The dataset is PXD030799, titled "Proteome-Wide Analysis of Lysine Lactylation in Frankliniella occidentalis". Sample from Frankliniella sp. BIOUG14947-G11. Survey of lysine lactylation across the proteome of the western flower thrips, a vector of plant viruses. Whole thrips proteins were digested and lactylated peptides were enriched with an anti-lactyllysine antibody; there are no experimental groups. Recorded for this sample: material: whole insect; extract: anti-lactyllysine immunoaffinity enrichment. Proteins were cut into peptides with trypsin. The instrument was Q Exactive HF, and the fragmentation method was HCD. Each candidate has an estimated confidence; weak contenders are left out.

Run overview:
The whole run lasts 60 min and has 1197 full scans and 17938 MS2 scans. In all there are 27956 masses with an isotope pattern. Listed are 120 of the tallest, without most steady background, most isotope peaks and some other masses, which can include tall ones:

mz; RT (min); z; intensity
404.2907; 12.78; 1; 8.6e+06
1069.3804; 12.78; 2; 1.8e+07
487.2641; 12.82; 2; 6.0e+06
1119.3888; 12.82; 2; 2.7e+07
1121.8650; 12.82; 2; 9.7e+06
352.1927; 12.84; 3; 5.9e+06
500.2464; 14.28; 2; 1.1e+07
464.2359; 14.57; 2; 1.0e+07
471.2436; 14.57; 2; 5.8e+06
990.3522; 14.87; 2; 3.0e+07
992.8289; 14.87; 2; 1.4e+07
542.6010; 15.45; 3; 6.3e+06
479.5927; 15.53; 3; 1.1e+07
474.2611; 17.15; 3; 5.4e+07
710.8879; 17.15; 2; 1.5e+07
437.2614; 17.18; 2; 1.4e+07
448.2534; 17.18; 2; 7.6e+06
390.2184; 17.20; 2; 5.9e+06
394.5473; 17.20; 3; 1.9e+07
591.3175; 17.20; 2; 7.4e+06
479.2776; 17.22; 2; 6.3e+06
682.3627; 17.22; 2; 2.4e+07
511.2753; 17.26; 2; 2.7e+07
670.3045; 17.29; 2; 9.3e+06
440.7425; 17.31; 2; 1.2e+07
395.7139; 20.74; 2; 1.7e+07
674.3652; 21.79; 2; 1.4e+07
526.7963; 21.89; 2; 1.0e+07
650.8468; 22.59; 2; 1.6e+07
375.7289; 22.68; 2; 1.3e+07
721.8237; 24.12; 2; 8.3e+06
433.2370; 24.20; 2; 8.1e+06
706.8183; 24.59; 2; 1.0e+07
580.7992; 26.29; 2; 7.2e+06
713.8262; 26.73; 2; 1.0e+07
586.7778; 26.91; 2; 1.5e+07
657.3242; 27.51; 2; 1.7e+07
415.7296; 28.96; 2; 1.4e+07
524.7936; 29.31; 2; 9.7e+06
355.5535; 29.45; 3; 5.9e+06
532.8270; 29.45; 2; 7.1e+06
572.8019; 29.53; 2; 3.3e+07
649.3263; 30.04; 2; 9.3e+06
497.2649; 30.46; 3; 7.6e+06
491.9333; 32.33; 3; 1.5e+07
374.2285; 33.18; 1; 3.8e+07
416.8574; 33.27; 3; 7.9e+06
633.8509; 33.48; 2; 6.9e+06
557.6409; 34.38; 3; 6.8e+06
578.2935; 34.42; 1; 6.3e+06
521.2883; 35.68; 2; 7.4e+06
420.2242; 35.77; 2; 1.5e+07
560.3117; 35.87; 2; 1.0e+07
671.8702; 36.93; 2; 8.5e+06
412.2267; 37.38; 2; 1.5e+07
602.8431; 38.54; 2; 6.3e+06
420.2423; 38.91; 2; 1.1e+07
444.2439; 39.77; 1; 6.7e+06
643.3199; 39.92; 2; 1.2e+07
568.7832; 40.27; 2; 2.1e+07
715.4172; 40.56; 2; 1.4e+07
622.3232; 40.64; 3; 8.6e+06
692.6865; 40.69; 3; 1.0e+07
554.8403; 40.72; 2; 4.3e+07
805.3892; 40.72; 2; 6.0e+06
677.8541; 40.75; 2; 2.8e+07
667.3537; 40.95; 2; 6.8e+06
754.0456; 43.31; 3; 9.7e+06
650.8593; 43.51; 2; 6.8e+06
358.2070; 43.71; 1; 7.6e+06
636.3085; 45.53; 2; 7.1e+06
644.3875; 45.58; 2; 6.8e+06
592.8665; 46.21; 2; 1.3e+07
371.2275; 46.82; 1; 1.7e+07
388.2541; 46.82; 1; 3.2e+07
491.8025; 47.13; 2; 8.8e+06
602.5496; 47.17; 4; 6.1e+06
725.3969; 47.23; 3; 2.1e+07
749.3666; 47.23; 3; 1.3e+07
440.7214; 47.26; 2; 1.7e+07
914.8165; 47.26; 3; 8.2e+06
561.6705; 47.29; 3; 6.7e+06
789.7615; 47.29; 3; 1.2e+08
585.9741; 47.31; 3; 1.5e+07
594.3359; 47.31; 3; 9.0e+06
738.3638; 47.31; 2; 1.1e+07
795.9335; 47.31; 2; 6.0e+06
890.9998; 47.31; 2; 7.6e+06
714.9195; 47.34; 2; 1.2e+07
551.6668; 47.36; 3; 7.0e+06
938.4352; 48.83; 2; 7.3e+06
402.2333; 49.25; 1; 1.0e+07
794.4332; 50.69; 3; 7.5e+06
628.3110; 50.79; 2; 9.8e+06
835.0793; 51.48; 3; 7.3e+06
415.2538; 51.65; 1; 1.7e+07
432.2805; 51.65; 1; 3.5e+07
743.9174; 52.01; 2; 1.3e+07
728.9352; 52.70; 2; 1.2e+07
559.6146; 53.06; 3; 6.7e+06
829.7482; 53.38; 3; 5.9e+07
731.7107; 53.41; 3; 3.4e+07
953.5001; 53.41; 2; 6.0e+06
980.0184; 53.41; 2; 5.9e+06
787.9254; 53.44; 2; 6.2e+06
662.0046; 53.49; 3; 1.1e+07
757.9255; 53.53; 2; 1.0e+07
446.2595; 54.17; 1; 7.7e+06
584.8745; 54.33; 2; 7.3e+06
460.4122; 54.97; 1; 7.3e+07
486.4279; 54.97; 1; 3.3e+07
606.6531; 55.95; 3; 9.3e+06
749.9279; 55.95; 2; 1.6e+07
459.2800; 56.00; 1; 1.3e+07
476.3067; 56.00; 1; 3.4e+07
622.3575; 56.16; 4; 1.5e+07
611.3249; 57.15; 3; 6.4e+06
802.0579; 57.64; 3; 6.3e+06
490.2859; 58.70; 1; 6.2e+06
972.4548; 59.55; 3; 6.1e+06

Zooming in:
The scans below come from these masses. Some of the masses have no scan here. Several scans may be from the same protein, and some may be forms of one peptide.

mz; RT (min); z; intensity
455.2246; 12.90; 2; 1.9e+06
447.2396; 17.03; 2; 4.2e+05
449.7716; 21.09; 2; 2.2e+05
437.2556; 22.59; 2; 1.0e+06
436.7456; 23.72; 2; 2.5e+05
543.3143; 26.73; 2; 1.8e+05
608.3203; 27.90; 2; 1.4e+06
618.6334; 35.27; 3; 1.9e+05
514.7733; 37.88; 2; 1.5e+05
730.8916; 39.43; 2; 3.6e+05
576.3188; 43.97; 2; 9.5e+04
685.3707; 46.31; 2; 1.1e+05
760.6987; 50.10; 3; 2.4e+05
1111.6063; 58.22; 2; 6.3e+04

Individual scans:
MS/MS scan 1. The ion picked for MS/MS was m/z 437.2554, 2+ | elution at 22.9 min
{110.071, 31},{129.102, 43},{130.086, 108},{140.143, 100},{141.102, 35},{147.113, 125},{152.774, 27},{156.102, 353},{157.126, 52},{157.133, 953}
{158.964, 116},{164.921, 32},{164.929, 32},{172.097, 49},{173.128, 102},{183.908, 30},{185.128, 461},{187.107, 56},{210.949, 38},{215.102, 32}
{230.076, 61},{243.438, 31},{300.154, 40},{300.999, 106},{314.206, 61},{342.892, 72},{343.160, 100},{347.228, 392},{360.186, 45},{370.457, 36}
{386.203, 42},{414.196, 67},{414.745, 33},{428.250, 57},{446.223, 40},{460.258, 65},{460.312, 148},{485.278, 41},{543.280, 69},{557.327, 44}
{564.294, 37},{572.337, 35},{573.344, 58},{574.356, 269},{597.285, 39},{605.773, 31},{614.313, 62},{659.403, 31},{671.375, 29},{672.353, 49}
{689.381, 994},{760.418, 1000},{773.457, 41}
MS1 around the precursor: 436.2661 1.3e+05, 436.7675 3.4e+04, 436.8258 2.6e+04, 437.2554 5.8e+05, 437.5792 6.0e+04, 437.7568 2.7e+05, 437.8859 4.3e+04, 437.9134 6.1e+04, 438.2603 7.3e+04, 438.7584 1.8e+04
Best candidate: LADNLK[Lactyl]K, 0.90
Protein: Isocitrate dehydrogenase [NADP] (LOC113202450, A0A6J1RVT2, Frankliniella occidentalis)
Assigned peaks:
- y1, 147.113
- y2, 347.228
- y3, 460.312
- y4, 574.356
- y5, 689.381
- y6, 760.418
- b2, 185.128
- b3, 300.154
- b4, 414.196
- y1-H2O, 129.102
- y1-NH3, 130.086
- y4-NH3, 557.327
- y5-H2O, 671.375
- y5-NH3, 672.353
- a2, 157.133
- a4, 386.203
- precursor-H2O++, 428.250
- int DN, 230.076
- int LK[Lactyl], 314.206
- int DNL, 343.160
- int DNLK[Lactyl], 543.280

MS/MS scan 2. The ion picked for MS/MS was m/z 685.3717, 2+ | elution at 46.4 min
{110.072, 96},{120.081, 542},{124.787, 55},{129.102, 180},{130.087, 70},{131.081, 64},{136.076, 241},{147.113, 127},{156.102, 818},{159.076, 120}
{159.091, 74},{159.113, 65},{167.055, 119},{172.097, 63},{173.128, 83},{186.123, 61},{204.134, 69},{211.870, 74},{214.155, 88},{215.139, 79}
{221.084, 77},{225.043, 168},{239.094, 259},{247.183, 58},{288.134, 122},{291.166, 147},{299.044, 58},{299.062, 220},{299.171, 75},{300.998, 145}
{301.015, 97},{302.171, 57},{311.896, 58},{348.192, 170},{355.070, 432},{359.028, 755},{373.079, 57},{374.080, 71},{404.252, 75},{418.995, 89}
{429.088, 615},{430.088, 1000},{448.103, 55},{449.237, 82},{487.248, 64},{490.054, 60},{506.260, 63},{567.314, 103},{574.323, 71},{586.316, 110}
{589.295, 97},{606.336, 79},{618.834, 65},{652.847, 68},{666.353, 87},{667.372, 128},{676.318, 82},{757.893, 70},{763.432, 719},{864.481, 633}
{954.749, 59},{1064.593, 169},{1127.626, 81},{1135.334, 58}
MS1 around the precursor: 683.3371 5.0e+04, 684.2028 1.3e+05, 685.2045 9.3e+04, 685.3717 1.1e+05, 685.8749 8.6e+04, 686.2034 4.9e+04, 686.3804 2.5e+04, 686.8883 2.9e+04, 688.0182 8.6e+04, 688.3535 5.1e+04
Best candidate: ASFK[Lactyl]TPVYLSGK, 0.90
Protein: Protein takeout-like (LOC113216969, A0A9C6U483, Frankliniella occidentalis)
Assigned peaks:
- y1, 147.113
- y2, 204.134
- y3, 291.166
- y4, 404.252
- y5, 567.314
- y7, 763.432
- y8, 864.481
- y9, 1064.593
- y10++, 606.336
- b2, 159.076
- b4, 506.260
- y1-H2O, 129.102
- y1-NH3, 130.087
- y2-H2O, 186.123
- b3-H2O, 288.134
- b5-H2O, 589.295
- a2, 131.081
- int FK[Lactyl]T, 449.237
- imm(F), 120.081
- imm(Y), 136.076

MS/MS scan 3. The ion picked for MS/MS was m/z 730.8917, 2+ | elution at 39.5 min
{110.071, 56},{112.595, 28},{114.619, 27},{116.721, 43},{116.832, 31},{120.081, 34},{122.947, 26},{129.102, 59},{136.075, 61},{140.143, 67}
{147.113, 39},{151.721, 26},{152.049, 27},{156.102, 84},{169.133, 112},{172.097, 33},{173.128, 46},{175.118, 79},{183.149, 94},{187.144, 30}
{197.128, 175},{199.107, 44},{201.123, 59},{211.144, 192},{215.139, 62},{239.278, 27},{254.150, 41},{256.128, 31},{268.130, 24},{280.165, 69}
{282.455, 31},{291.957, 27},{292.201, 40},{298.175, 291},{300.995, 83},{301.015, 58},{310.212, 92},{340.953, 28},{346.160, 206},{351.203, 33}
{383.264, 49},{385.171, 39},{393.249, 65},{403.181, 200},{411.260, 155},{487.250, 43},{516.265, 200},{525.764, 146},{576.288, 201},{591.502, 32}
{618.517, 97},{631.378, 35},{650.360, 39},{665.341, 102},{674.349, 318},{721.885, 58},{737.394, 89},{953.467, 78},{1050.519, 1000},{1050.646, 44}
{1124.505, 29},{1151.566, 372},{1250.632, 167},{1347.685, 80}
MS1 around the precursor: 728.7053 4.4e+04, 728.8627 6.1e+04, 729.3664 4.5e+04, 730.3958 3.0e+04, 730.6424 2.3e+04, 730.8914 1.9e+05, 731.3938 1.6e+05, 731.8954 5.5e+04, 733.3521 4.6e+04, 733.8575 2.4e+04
Best candidate: IPVTPSESFQK[Lactyl]R, 0.85
Protein: glutamate dehydrogenase [NAD(P)(+)] (LOC113211330, A0A6J1SX61, Frankliniella occidentalis)
Assigned peaks:
- y1, 175.118
- y4, 650.360
- y5, 737.394
- y7, 953.467
- y8, 1050.519
- y8++, 525.764
- y9, 1151.566
- y9++, 576.288
- y10, 1250.632
- y11, 1347.685
- y11++, 674.349
- b2, 211.144
- b3, 310.212
- b4, 411.260
- y11-H2O++, 665.341
- b3-H2O, 292.201
- b4-H2O, 393.249
- a2, 183.149
- a4, 383.264
- precursor-H2O++, 721.885
- int PV-CO, 169.133
- int VT-CO, 173.128
- int PV, 197.128
- int TP, 199.107
- int VT, 201.123
- int PVT-H2O, 280.165
- int PVT, 298.175
- imm(F), 120.081

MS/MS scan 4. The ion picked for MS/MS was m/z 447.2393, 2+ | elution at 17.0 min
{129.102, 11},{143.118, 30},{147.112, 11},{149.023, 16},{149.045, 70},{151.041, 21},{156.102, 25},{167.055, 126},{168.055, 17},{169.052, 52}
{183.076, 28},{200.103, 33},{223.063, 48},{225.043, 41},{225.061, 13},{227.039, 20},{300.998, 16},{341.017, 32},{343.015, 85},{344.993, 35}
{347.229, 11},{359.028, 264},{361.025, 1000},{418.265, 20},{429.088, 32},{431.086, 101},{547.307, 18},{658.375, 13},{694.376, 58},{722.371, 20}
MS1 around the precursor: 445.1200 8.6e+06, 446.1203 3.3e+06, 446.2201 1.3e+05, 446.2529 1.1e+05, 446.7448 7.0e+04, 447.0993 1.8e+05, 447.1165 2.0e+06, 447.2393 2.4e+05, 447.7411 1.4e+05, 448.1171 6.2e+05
Best candidate: AQFEAK[Lactyl]K, 0.40
Protein: Isocitrate dehydrogenase [NADP] (LOC113202450, A0A6J1RVT2, Frankliniella occidentalis), if the peptide is right
Assigned peaks:
- y1, 147.112
- y2, 347.229
- y3, 418.265
- y4, 547.307
- y5, 694.376
- b2, 200.103
- y1-H2O, 129.102
- b2-NH3, 183.076

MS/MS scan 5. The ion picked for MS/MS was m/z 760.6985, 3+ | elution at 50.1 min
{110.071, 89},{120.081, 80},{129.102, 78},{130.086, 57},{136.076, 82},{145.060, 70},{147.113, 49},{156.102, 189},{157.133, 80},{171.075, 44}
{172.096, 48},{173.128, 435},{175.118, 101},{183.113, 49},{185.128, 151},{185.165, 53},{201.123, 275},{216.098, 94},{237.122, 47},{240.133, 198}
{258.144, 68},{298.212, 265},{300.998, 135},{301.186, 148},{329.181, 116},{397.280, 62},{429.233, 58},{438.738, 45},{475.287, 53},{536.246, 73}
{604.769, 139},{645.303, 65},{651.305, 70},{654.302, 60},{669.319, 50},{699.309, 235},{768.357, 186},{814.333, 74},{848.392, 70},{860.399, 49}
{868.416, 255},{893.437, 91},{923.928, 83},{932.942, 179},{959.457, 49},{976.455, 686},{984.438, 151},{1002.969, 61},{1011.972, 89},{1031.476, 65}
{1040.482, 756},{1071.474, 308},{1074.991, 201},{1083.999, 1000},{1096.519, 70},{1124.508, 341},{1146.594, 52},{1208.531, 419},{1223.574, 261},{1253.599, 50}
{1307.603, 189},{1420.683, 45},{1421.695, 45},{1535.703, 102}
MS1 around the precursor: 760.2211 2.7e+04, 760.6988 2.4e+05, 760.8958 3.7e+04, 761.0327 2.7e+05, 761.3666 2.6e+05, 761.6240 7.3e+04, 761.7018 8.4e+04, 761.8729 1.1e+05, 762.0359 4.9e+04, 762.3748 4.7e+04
Best candidate: ISGASEK[Lactyl]DIVHSGLDYTMER, 0.90
Protein: glutamate dehydrogenase [NAD(P)(+)] (LOC113211330, A0A6J1SX61, Frankliniella occidentalis)
Assigned peaks:
- y1, 175.118
- y4, 536.246
- y5, 699.309
- y6, 814.333
- y8, 984.438
- y9, 1071.474
- y10, 1208.531
- y10++, 604.769
- y11, 1307.603
- y11++, 654.302
- y12, 1420.683
- y13, 1535.703
- y13++, 768.357
- y14++, 868.416
- y15++, 932.942
- y16++, 976.455
- y17++, 1011.972
- y18++, 1040.482
- y19++, 1083.999
- b2, 201.123
- b3, 258.144
- b4, 329.181
- b8, 860.399
- y11-H2O++, 645.303
- y15-H2O++, 923.928
- y17-H2O++, 1002.969
- y18-H2O++, 1031.476
- y19-H2O++, 1074.991
- b2-H2O, 183.113
- b3-H2O, 240.133
- a2, 173.128
- a4, 301.186
- int SG, 145.060
- int SGA, 216.098
- int K[Lactyl]DI, 429.233
- imm(H), 110.071
- imm(Y), 136.076
- y12 13C, 1421.695

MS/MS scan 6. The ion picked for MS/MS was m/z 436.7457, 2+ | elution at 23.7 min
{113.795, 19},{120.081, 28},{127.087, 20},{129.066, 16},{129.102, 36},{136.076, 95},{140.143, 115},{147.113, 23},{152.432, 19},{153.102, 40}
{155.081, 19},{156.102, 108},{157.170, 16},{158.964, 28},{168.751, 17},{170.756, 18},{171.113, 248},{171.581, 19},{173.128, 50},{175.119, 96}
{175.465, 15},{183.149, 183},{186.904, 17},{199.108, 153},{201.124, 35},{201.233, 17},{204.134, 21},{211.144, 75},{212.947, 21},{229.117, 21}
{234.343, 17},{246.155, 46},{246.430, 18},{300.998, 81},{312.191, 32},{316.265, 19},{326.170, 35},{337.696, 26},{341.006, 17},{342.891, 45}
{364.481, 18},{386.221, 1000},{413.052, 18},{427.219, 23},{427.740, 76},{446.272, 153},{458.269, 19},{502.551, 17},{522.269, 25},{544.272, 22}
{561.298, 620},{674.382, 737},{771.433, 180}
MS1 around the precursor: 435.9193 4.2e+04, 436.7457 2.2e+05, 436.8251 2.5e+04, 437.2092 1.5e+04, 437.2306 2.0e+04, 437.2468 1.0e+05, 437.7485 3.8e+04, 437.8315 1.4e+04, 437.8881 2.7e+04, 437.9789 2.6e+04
Best candidate: TPLDK[Lactyl]AR, 0.90
Protein: E3 ubiquitin-protein ligase (LOC113208484, A0A9C6X7T8, Frankliniella occidentalis)
Assigned peaks:
- y1, 175.119
- y2, 246.155
- y3, 446.272
- y4, 561.298
- y5, 674.382
- y5++, 337.696
- y6, 771.433
- y6++, 386.221
- b2, 199.108
- b3, 312.191
- b4, 427.219
- y4-NH3, 544.272
- a2, 171.113
- precursor-H2O++, 427.740
- int PL-CO, 183.149
- int LD-CO, 201.124
- int PL, 211.144
- int LD, 229.117
- int PLD, 326.170

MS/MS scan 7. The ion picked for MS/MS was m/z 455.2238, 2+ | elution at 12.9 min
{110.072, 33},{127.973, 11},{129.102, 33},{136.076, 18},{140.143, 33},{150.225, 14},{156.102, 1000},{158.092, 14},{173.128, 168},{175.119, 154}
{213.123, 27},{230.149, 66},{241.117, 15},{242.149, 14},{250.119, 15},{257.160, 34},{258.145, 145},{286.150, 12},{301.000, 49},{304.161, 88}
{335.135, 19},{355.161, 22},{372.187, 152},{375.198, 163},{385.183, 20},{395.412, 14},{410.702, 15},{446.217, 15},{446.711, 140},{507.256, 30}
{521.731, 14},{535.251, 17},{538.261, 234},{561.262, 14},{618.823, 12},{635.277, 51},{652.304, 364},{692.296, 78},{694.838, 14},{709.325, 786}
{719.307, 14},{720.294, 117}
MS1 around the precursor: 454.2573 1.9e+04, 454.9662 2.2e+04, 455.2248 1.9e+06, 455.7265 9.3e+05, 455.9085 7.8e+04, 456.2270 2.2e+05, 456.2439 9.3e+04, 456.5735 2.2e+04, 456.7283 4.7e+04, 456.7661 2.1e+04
Best candidate: K[Lactyl]GNYAER, 0.90
Protein: Histone H2A (LOC113212485, A0A6J1T0E1, Frankliniella occidentalis)
Assigned peaks:
- y1, 175.119
- y2, 304.161
- y3, 375.198
- y4, 538.261
- y5, 652.304
- y6, 709.325
- b2, 258.145
- b3, 372.187
- b4, 535.251
- y1-NH3, 158.092
- y2-H2O, 286.150
- y5-NH3, 635.277
- y6-NH3, 692.296
- b2-NH3, 241.117
- a1, 173.128
- a2, 230.149
- a4, 507.256
- precursor-H2O++, 446.217
- precursor-NH3++, 446.711
- int GNY, 335.135
- imm(Y), 136.076

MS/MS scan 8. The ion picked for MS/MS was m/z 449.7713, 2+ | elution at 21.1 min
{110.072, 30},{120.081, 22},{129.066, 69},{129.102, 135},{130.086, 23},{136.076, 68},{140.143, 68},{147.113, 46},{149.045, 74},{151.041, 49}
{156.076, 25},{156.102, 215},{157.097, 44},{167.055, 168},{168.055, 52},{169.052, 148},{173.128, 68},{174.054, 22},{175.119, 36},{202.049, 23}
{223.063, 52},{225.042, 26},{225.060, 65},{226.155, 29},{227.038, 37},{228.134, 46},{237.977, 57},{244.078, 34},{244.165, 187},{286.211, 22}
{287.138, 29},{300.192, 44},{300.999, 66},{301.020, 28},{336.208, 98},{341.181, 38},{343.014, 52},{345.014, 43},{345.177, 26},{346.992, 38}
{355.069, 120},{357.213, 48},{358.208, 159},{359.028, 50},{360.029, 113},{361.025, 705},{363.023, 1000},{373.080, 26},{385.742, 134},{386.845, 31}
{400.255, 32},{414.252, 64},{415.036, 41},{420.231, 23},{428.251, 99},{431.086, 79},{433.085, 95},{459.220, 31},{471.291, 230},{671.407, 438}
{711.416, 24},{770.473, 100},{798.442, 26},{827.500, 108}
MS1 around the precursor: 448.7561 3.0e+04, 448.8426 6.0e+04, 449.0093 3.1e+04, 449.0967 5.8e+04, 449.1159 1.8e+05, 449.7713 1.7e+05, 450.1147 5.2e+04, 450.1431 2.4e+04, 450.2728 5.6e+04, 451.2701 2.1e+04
Best candidate: AGVK[Lactyl]INPK, 0.90
Protein: glutamate dehydrogenase [NAD(P)(+)] (LOC113211330, A0A6J1SX61, Frankliniella occidentalis)
Assigned peaks:
- y1, 147.113
- y2, 244.165
- y3, 358.208
- y4, 471.291
- y5, 671.407
- y5++, 336.208
- y6, 770.473
- y6++, 385.742
- y7, 827.500
- y7++, 414.252
- b2, 129.066
- b3, 228.134
- b4, 428.251
- y1-H2O, 129.102
- y1-NH3, 130.086
- y2-H2O, 226.155
- y3-NH3, 341.181
- a4, 400.255
- int GVK[Lactyl], 357.213

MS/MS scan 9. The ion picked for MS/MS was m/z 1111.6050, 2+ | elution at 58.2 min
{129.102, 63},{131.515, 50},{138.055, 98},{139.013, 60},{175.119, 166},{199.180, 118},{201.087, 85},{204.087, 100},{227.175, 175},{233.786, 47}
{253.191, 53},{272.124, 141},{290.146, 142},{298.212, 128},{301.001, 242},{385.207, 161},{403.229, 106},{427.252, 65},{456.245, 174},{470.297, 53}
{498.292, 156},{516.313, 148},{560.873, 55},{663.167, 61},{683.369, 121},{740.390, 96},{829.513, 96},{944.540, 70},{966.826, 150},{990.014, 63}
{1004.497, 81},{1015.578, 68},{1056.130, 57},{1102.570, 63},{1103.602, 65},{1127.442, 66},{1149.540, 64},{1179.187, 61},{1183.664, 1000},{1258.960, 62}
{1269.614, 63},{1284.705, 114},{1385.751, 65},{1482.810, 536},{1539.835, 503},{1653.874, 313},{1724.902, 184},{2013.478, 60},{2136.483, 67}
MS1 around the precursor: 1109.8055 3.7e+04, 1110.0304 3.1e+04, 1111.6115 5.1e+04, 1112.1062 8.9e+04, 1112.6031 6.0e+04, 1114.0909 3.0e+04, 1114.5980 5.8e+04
Best candidate: IIAEAANGPTTPAADK[Lactyl]ILLDR, 0.90
Protein: glutamate dehydrogenase [NAD(P)(+)] (LOC113211330, A0A6J1SX61, Frankliniella occidentalis)
Assigned peaks:
- y1, 175.119
- y2, 290.146
- y3, 403.229
- y4, 516.313
- y6, 829.513
- y7, 944.540
- y8, 1015.578
- y10, 1183.664
- y11, 1284.705
- y12, 1385.751
- y13, 1482.810
- y14, 1539.835
- y15, 1653.874
- y16, 1724.902
- b2, 227.175
- b3, 298.212
- b4, 427.252
- b5, 498.292
- b7, 683.369
- b8, 740.390
- y19-NH3++, 990.014
- a2, 199.180
- a5, 470.297
- int AE, 201.087
- int AEA, 272.124
- int IAEA, 385.207

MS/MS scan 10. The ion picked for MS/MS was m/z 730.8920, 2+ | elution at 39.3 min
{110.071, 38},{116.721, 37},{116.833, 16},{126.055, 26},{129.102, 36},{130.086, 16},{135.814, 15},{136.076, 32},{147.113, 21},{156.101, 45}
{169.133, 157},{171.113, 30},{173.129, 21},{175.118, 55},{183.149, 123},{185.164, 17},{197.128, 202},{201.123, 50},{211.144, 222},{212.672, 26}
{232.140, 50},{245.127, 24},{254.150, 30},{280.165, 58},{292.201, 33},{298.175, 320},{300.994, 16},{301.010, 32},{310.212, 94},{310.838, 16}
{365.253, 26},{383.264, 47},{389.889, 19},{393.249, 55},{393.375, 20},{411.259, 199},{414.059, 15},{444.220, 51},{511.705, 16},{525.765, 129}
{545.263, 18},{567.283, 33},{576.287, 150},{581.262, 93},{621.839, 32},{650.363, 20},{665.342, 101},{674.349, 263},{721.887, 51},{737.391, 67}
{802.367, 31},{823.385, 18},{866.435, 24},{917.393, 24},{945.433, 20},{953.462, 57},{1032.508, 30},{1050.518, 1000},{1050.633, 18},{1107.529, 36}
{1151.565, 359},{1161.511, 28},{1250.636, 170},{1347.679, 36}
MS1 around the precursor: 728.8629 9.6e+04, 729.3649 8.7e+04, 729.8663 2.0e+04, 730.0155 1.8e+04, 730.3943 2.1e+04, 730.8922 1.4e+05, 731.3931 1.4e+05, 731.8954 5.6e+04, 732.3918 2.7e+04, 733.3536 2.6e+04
Same precursor as scan 3 and at about the same time. The peaks in common include scan 3's y7, y8, y8++, y9, y9++, y10, y11 and y11++.
Best candidate: IPVTPSESFQK[Lactyl]R, 0.85
Protein: glutamate dehydrogenase [NAD(P)(+)] (LOC113211330, A0A6J1SX61, Frankliniella occidentalis)
Assigned peaks:
- y1, 175.118
- y4, 650.363
- y5, 737.391
- y6, 866.435
- y7, 953.462
- y8, 1050.518
- y8++, 525.765
- y9, 1151.565
- y9++, 576.287
- y10, 1250.636
- y11, 1347.679
- y11++, 674.349
- b2, 211.144
- b3, 310.212
- b4, 411.259
- y8-H2O, 1032.508
- y9-H2O++, 567.283
- y11-H2O++, 665.342
- b3-H2O, 292.201
- b4-H2O, 393.249
- a2, 183.149
- a4, 383.264
- precursor-H2O++, 721.887
- int PV-CO, 169.133
- int VT-CO, 173.129
- int PV, 197.128
- int VT, 201.123
- int PVT-H2O, 280.165
- int PVT, 298.175

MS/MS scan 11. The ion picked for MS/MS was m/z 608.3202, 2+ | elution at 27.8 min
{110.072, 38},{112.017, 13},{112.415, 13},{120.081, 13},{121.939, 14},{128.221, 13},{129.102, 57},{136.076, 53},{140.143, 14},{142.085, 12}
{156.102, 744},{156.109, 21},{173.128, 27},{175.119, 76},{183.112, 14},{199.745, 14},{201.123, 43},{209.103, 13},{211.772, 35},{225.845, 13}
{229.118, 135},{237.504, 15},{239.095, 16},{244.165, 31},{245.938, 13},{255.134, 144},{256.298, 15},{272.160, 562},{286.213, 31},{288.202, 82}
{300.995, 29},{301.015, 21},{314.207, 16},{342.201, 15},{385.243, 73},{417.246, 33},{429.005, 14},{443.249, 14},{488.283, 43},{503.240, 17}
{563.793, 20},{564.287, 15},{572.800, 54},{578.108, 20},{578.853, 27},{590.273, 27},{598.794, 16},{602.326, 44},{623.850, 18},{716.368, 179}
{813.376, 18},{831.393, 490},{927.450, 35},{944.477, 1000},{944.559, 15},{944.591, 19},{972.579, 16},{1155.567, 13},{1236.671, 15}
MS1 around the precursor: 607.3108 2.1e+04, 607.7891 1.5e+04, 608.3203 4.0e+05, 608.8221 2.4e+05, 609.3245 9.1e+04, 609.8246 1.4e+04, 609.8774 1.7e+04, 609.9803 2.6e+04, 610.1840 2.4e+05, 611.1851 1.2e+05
Best candidate: AK[Lactyl]LDNNAELR, 0.90
Protein: Isocitrate dehydrogenase [NADP] (LOC113202450, A0A6J1RVT2, Frankliniella occidentalis)
Assigned peaks:
- y1, 175.119
- y2, 288.202
- y3, 417.246
- y4, 488.283
- y5, 602.326
- y6, 716.368
- y7, 831.393
- y8, 944.477
- y9++, 572.800
- b2, 272.160
- b3, 385.243
- y7-H2O, 813.376
- y8-NH3, 927.450
- y9-H2O++, 563.793
- y9-NH3++, 564.287
- b2-NH3, 255.134
- a2, 244.165
- int LD-CO, 201.123
- int LD, 229.118
- int K[Lactyl]L-CO, 286.213
- int K[Lactyl]L, 314.207

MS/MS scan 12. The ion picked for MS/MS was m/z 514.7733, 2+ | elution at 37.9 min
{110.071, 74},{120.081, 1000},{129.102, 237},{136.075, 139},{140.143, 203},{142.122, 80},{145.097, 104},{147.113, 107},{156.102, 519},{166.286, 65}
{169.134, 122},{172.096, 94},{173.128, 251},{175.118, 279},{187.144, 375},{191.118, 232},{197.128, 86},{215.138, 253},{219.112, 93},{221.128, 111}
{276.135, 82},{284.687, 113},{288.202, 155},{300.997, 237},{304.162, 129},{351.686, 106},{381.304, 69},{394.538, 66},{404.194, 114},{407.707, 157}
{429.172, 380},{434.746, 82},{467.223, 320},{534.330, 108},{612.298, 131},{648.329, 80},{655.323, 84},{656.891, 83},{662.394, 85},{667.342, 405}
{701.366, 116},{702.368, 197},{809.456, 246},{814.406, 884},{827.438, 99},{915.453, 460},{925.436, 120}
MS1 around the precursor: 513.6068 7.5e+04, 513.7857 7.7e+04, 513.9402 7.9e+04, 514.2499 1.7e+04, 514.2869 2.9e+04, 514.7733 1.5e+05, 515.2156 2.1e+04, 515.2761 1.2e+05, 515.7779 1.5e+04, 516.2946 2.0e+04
Best candidate: LTFK[Lactyl]YER, 0.90
Protein: glutamate dehydrogenase [NAD(P)(+)] (LOC113211330, A0A6J1SX61, Frankliniella occidentalis)
Assigned peaks:
- y1, 175.118
- y2, 304.162
- y3, 467.223
- y4, 667.342
- y5, 814.406
- y5++, 407.707
- y6, 915.453
- b2, 215.138
- b2-H2O, 197.128
- a2, 187.144
- int TFK[Lactyl]Y, 612.298
- imm(F), 120.081
- imm(Y), 136.075

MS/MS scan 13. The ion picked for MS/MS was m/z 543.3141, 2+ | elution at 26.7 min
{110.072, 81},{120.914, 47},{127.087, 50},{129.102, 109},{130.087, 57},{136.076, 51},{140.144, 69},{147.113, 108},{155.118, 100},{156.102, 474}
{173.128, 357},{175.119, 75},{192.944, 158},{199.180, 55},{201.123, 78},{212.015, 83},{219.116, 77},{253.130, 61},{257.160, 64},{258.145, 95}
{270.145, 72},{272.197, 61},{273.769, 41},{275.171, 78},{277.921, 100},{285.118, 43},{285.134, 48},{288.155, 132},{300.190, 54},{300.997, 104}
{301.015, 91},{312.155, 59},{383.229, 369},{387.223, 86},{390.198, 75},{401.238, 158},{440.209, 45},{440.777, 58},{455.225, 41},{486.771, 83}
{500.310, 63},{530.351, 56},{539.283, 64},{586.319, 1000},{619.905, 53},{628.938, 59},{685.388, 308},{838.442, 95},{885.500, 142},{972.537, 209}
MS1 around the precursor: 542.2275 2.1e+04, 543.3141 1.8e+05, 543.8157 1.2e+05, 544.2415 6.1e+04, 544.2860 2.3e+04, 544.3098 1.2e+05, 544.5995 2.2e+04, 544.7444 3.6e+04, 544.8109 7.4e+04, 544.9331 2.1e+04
Best candidate: ISK[Lactyl]VPVDQK, 0.90
Protein: Rab GDP dissociation inhibitor (LOC113216073, A0A6J1TFN1, Frankliniella occidentalis)
Assigned peaks:
- y1, 147.113
- y2, 275.171
- y3, 390.198
- y5, 586.319
- y6, 685.388
- y7, 885.500
- y8, 972.537
- y8++, 486.771
- b2, 201.123
- b3, 401.238
- b4, 500.310
- y1-H2O, 129.102
- y1-NH3, 130.087
- y2-H2O, 257.160
- y2-NH3, 258.145
- b3-H2O, 383.229
- a2, 173.128
- int SK[Lactyl]-H2O, 270.145
- int K[Lactyl]V-CO, 272.197
- int SK[Lactyl], 288.155
- int K[Lactyl]V, 300.190
- int PVD, 312.155
- int SK[Lactyl]V, 387.223

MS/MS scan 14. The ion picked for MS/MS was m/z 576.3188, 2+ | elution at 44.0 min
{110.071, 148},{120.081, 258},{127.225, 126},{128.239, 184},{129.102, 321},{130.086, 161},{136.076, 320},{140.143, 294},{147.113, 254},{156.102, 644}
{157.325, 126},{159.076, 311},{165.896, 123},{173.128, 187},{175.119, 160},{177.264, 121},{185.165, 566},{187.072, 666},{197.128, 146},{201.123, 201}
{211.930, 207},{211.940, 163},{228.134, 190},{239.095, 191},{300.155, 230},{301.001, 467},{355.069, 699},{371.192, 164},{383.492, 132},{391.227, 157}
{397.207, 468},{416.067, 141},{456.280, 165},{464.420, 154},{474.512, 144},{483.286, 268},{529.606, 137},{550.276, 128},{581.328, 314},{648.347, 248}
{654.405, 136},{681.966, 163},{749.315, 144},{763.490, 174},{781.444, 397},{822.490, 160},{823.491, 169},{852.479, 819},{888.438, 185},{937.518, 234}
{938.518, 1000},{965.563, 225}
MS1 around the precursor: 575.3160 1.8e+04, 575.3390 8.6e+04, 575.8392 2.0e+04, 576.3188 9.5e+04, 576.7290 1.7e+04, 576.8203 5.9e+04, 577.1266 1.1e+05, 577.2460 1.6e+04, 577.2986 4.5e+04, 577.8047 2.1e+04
Best candidate: DALAK[Lactyl]AIYSK, 0.90
Protein: Myosin heavy chain 95F (LOC113209481, A0A6J1SPG3, Frankliniella occidentalis)
Assigned peaks:
- y1, 147.113
- y3, 397.207
- y5, 581.328
- y6, 781.444
- y6++, 391.227
- y7, 852.479
- y8, 965.563
- y8++, 483.286
- b2, 187.072
- b3, 300.155
- b4, 371.192
- y1-H2O, 129.102
- y1-NH3, 130.086
- a2, 159.076
- int ALAK[Lactyl], 456.280
- imm(Y), 136.076

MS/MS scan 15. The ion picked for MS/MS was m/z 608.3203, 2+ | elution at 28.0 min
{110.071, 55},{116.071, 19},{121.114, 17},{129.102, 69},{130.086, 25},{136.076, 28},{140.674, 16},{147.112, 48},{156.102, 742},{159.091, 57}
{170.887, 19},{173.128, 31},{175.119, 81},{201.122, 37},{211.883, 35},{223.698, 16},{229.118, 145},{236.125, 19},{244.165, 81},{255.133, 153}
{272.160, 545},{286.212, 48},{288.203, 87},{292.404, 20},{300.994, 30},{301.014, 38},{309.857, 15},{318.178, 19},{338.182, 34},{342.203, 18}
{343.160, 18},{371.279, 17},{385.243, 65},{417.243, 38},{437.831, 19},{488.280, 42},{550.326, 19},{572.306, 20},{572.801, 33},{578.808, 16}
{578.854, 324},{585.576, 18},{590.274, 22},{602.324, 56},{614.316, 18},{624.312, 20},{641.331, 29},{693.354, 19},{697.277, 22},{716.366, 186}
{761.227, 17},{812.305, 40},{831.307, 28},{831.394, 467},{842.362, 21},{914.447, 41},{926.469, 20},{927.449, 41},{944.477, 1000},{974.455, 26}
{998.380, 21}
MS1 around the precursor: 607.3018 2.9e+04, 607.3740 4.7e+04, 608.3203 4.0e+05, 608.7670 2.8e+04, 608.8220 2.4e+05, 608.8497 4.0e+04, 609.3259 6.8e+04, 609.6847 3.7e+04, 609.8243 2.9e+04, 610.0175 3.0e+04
Same precursor as scan 11 and at about the same time. Recurring here: that scan's y2, y3, y4, y5, y6, y7, y8 and y9++.
Best candidate: AK[Lactyl]LDNNAELR, 0.90
Protein: Isocitrate dehydrogenase [NADP] (LOC113202450, A0A6J1RVT2, Frankliniella occidentalis)
Assigned peaks:
- y1, 175.119
- y2, 288.203
- y3, 417.243
- y4, 488.280
- y5, 602.324
- y6, 716.366
- y7, 831.394
- y8, 944.477
- y9++, 572.801
- b2, 272.160
- b3, 385.243
- b5, 614.316
- y8-H2O, 926.469
- y8-NH3, 927.449
- b2-NH3, 255.133
- a2, 244.165
- int LD-CO, 201.122
- int LD, 229.118
- int LDN, 343.160

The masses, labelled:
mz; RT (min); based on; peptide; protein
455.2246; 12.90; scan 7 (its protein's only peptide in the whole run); K[Lactyl]GNYAER; Histone H2A (A0A6J1T0E1) (rests on one peptide)
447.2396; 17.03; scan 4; AQFEAK[Lactyl]K (only a guess); Isocitrate dehydrogenase [NADP] (A0A6J1RVT2), if the peptide is right
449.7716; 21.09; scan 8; AGVK[Lactyl]INPK; glutamate dehydrogenase [NAD(P)(+)] (A0A6J1SX61)
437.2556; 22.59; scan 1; LADNLK[Lactyl]K; Isocitrate dehydrogenase [NADP] (A0A6J1RVT2)
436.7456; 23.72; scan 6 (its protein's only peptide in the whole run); TPLDK[Lactyl]AR; E3 ubiquitin-protein ligase (A0A9C6X7T8) (rests on one peptide)
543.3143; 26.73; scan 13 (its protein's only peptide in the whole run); ISK[Lactyl]VPVDQK; Rab GDP dissociation inhibitor (A0A6J1TFN1) (rests on one peptide)
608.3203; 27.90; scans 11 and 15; AK[Lactyl]LDNNAELR; Isocitrate dehydrogenase [NADP] (A0A6J1RVT2)
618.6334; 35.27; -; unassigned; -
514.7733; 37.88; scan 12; LTFK[Lactyl]YER; glutamate dehydrogenase [NAD(P)(+)] (A0A6J1SX61)
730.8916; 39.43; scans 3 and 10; IPVTPSESFQK[Lactyl]R; glutamate dehydrogenase [NAD(P)(+)] (A0A6J1SX61)
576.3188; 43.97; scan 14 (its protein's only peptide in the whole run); DALAK[Lactyl]AIYSK; Myosin heavy chain 95F (A0A6J1SPG3) (rests on one peptide)
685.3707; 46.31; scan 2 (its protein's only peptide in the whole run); ASFK[Lactyl]TPVYLSGK; Protein takeout-like (A0A9C6U483) (rests on one peptide)
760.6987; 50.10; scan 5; ISGASEK[Lactyl]DIVHSGLDYTMER; glutamate dehydrogenase [NAD(P)(+)] (A0A6J1SX61)
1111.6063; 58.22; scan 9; IIAEAANGPTTPAADK[Lactyl]ILLDR; glutamate dehydrogenase [NAD(P)(+)] (A0A6J1SX61)

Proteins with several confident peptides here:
- Scans 1, 11 and 15: 2 peptides of Isocitrate dehydrogenase [NADP] (LOC113202450, A0A6J1RVT2, Frankliniella occidentalis). These scans cover residues 342-351 and 398-404 of its 407 residues. Scan 4 may belong here too.
- Scans 3, 5, 8, 9, 10 and 12: 5 peptides of glutamate dehydrogenase [NAD(P)(+)] (LOC113211330, A0A6J1SX61, Frankliniella occidentalis). These scans cover residues 172-179, 389-409, 443-449 and 474-505 of its 546 residues.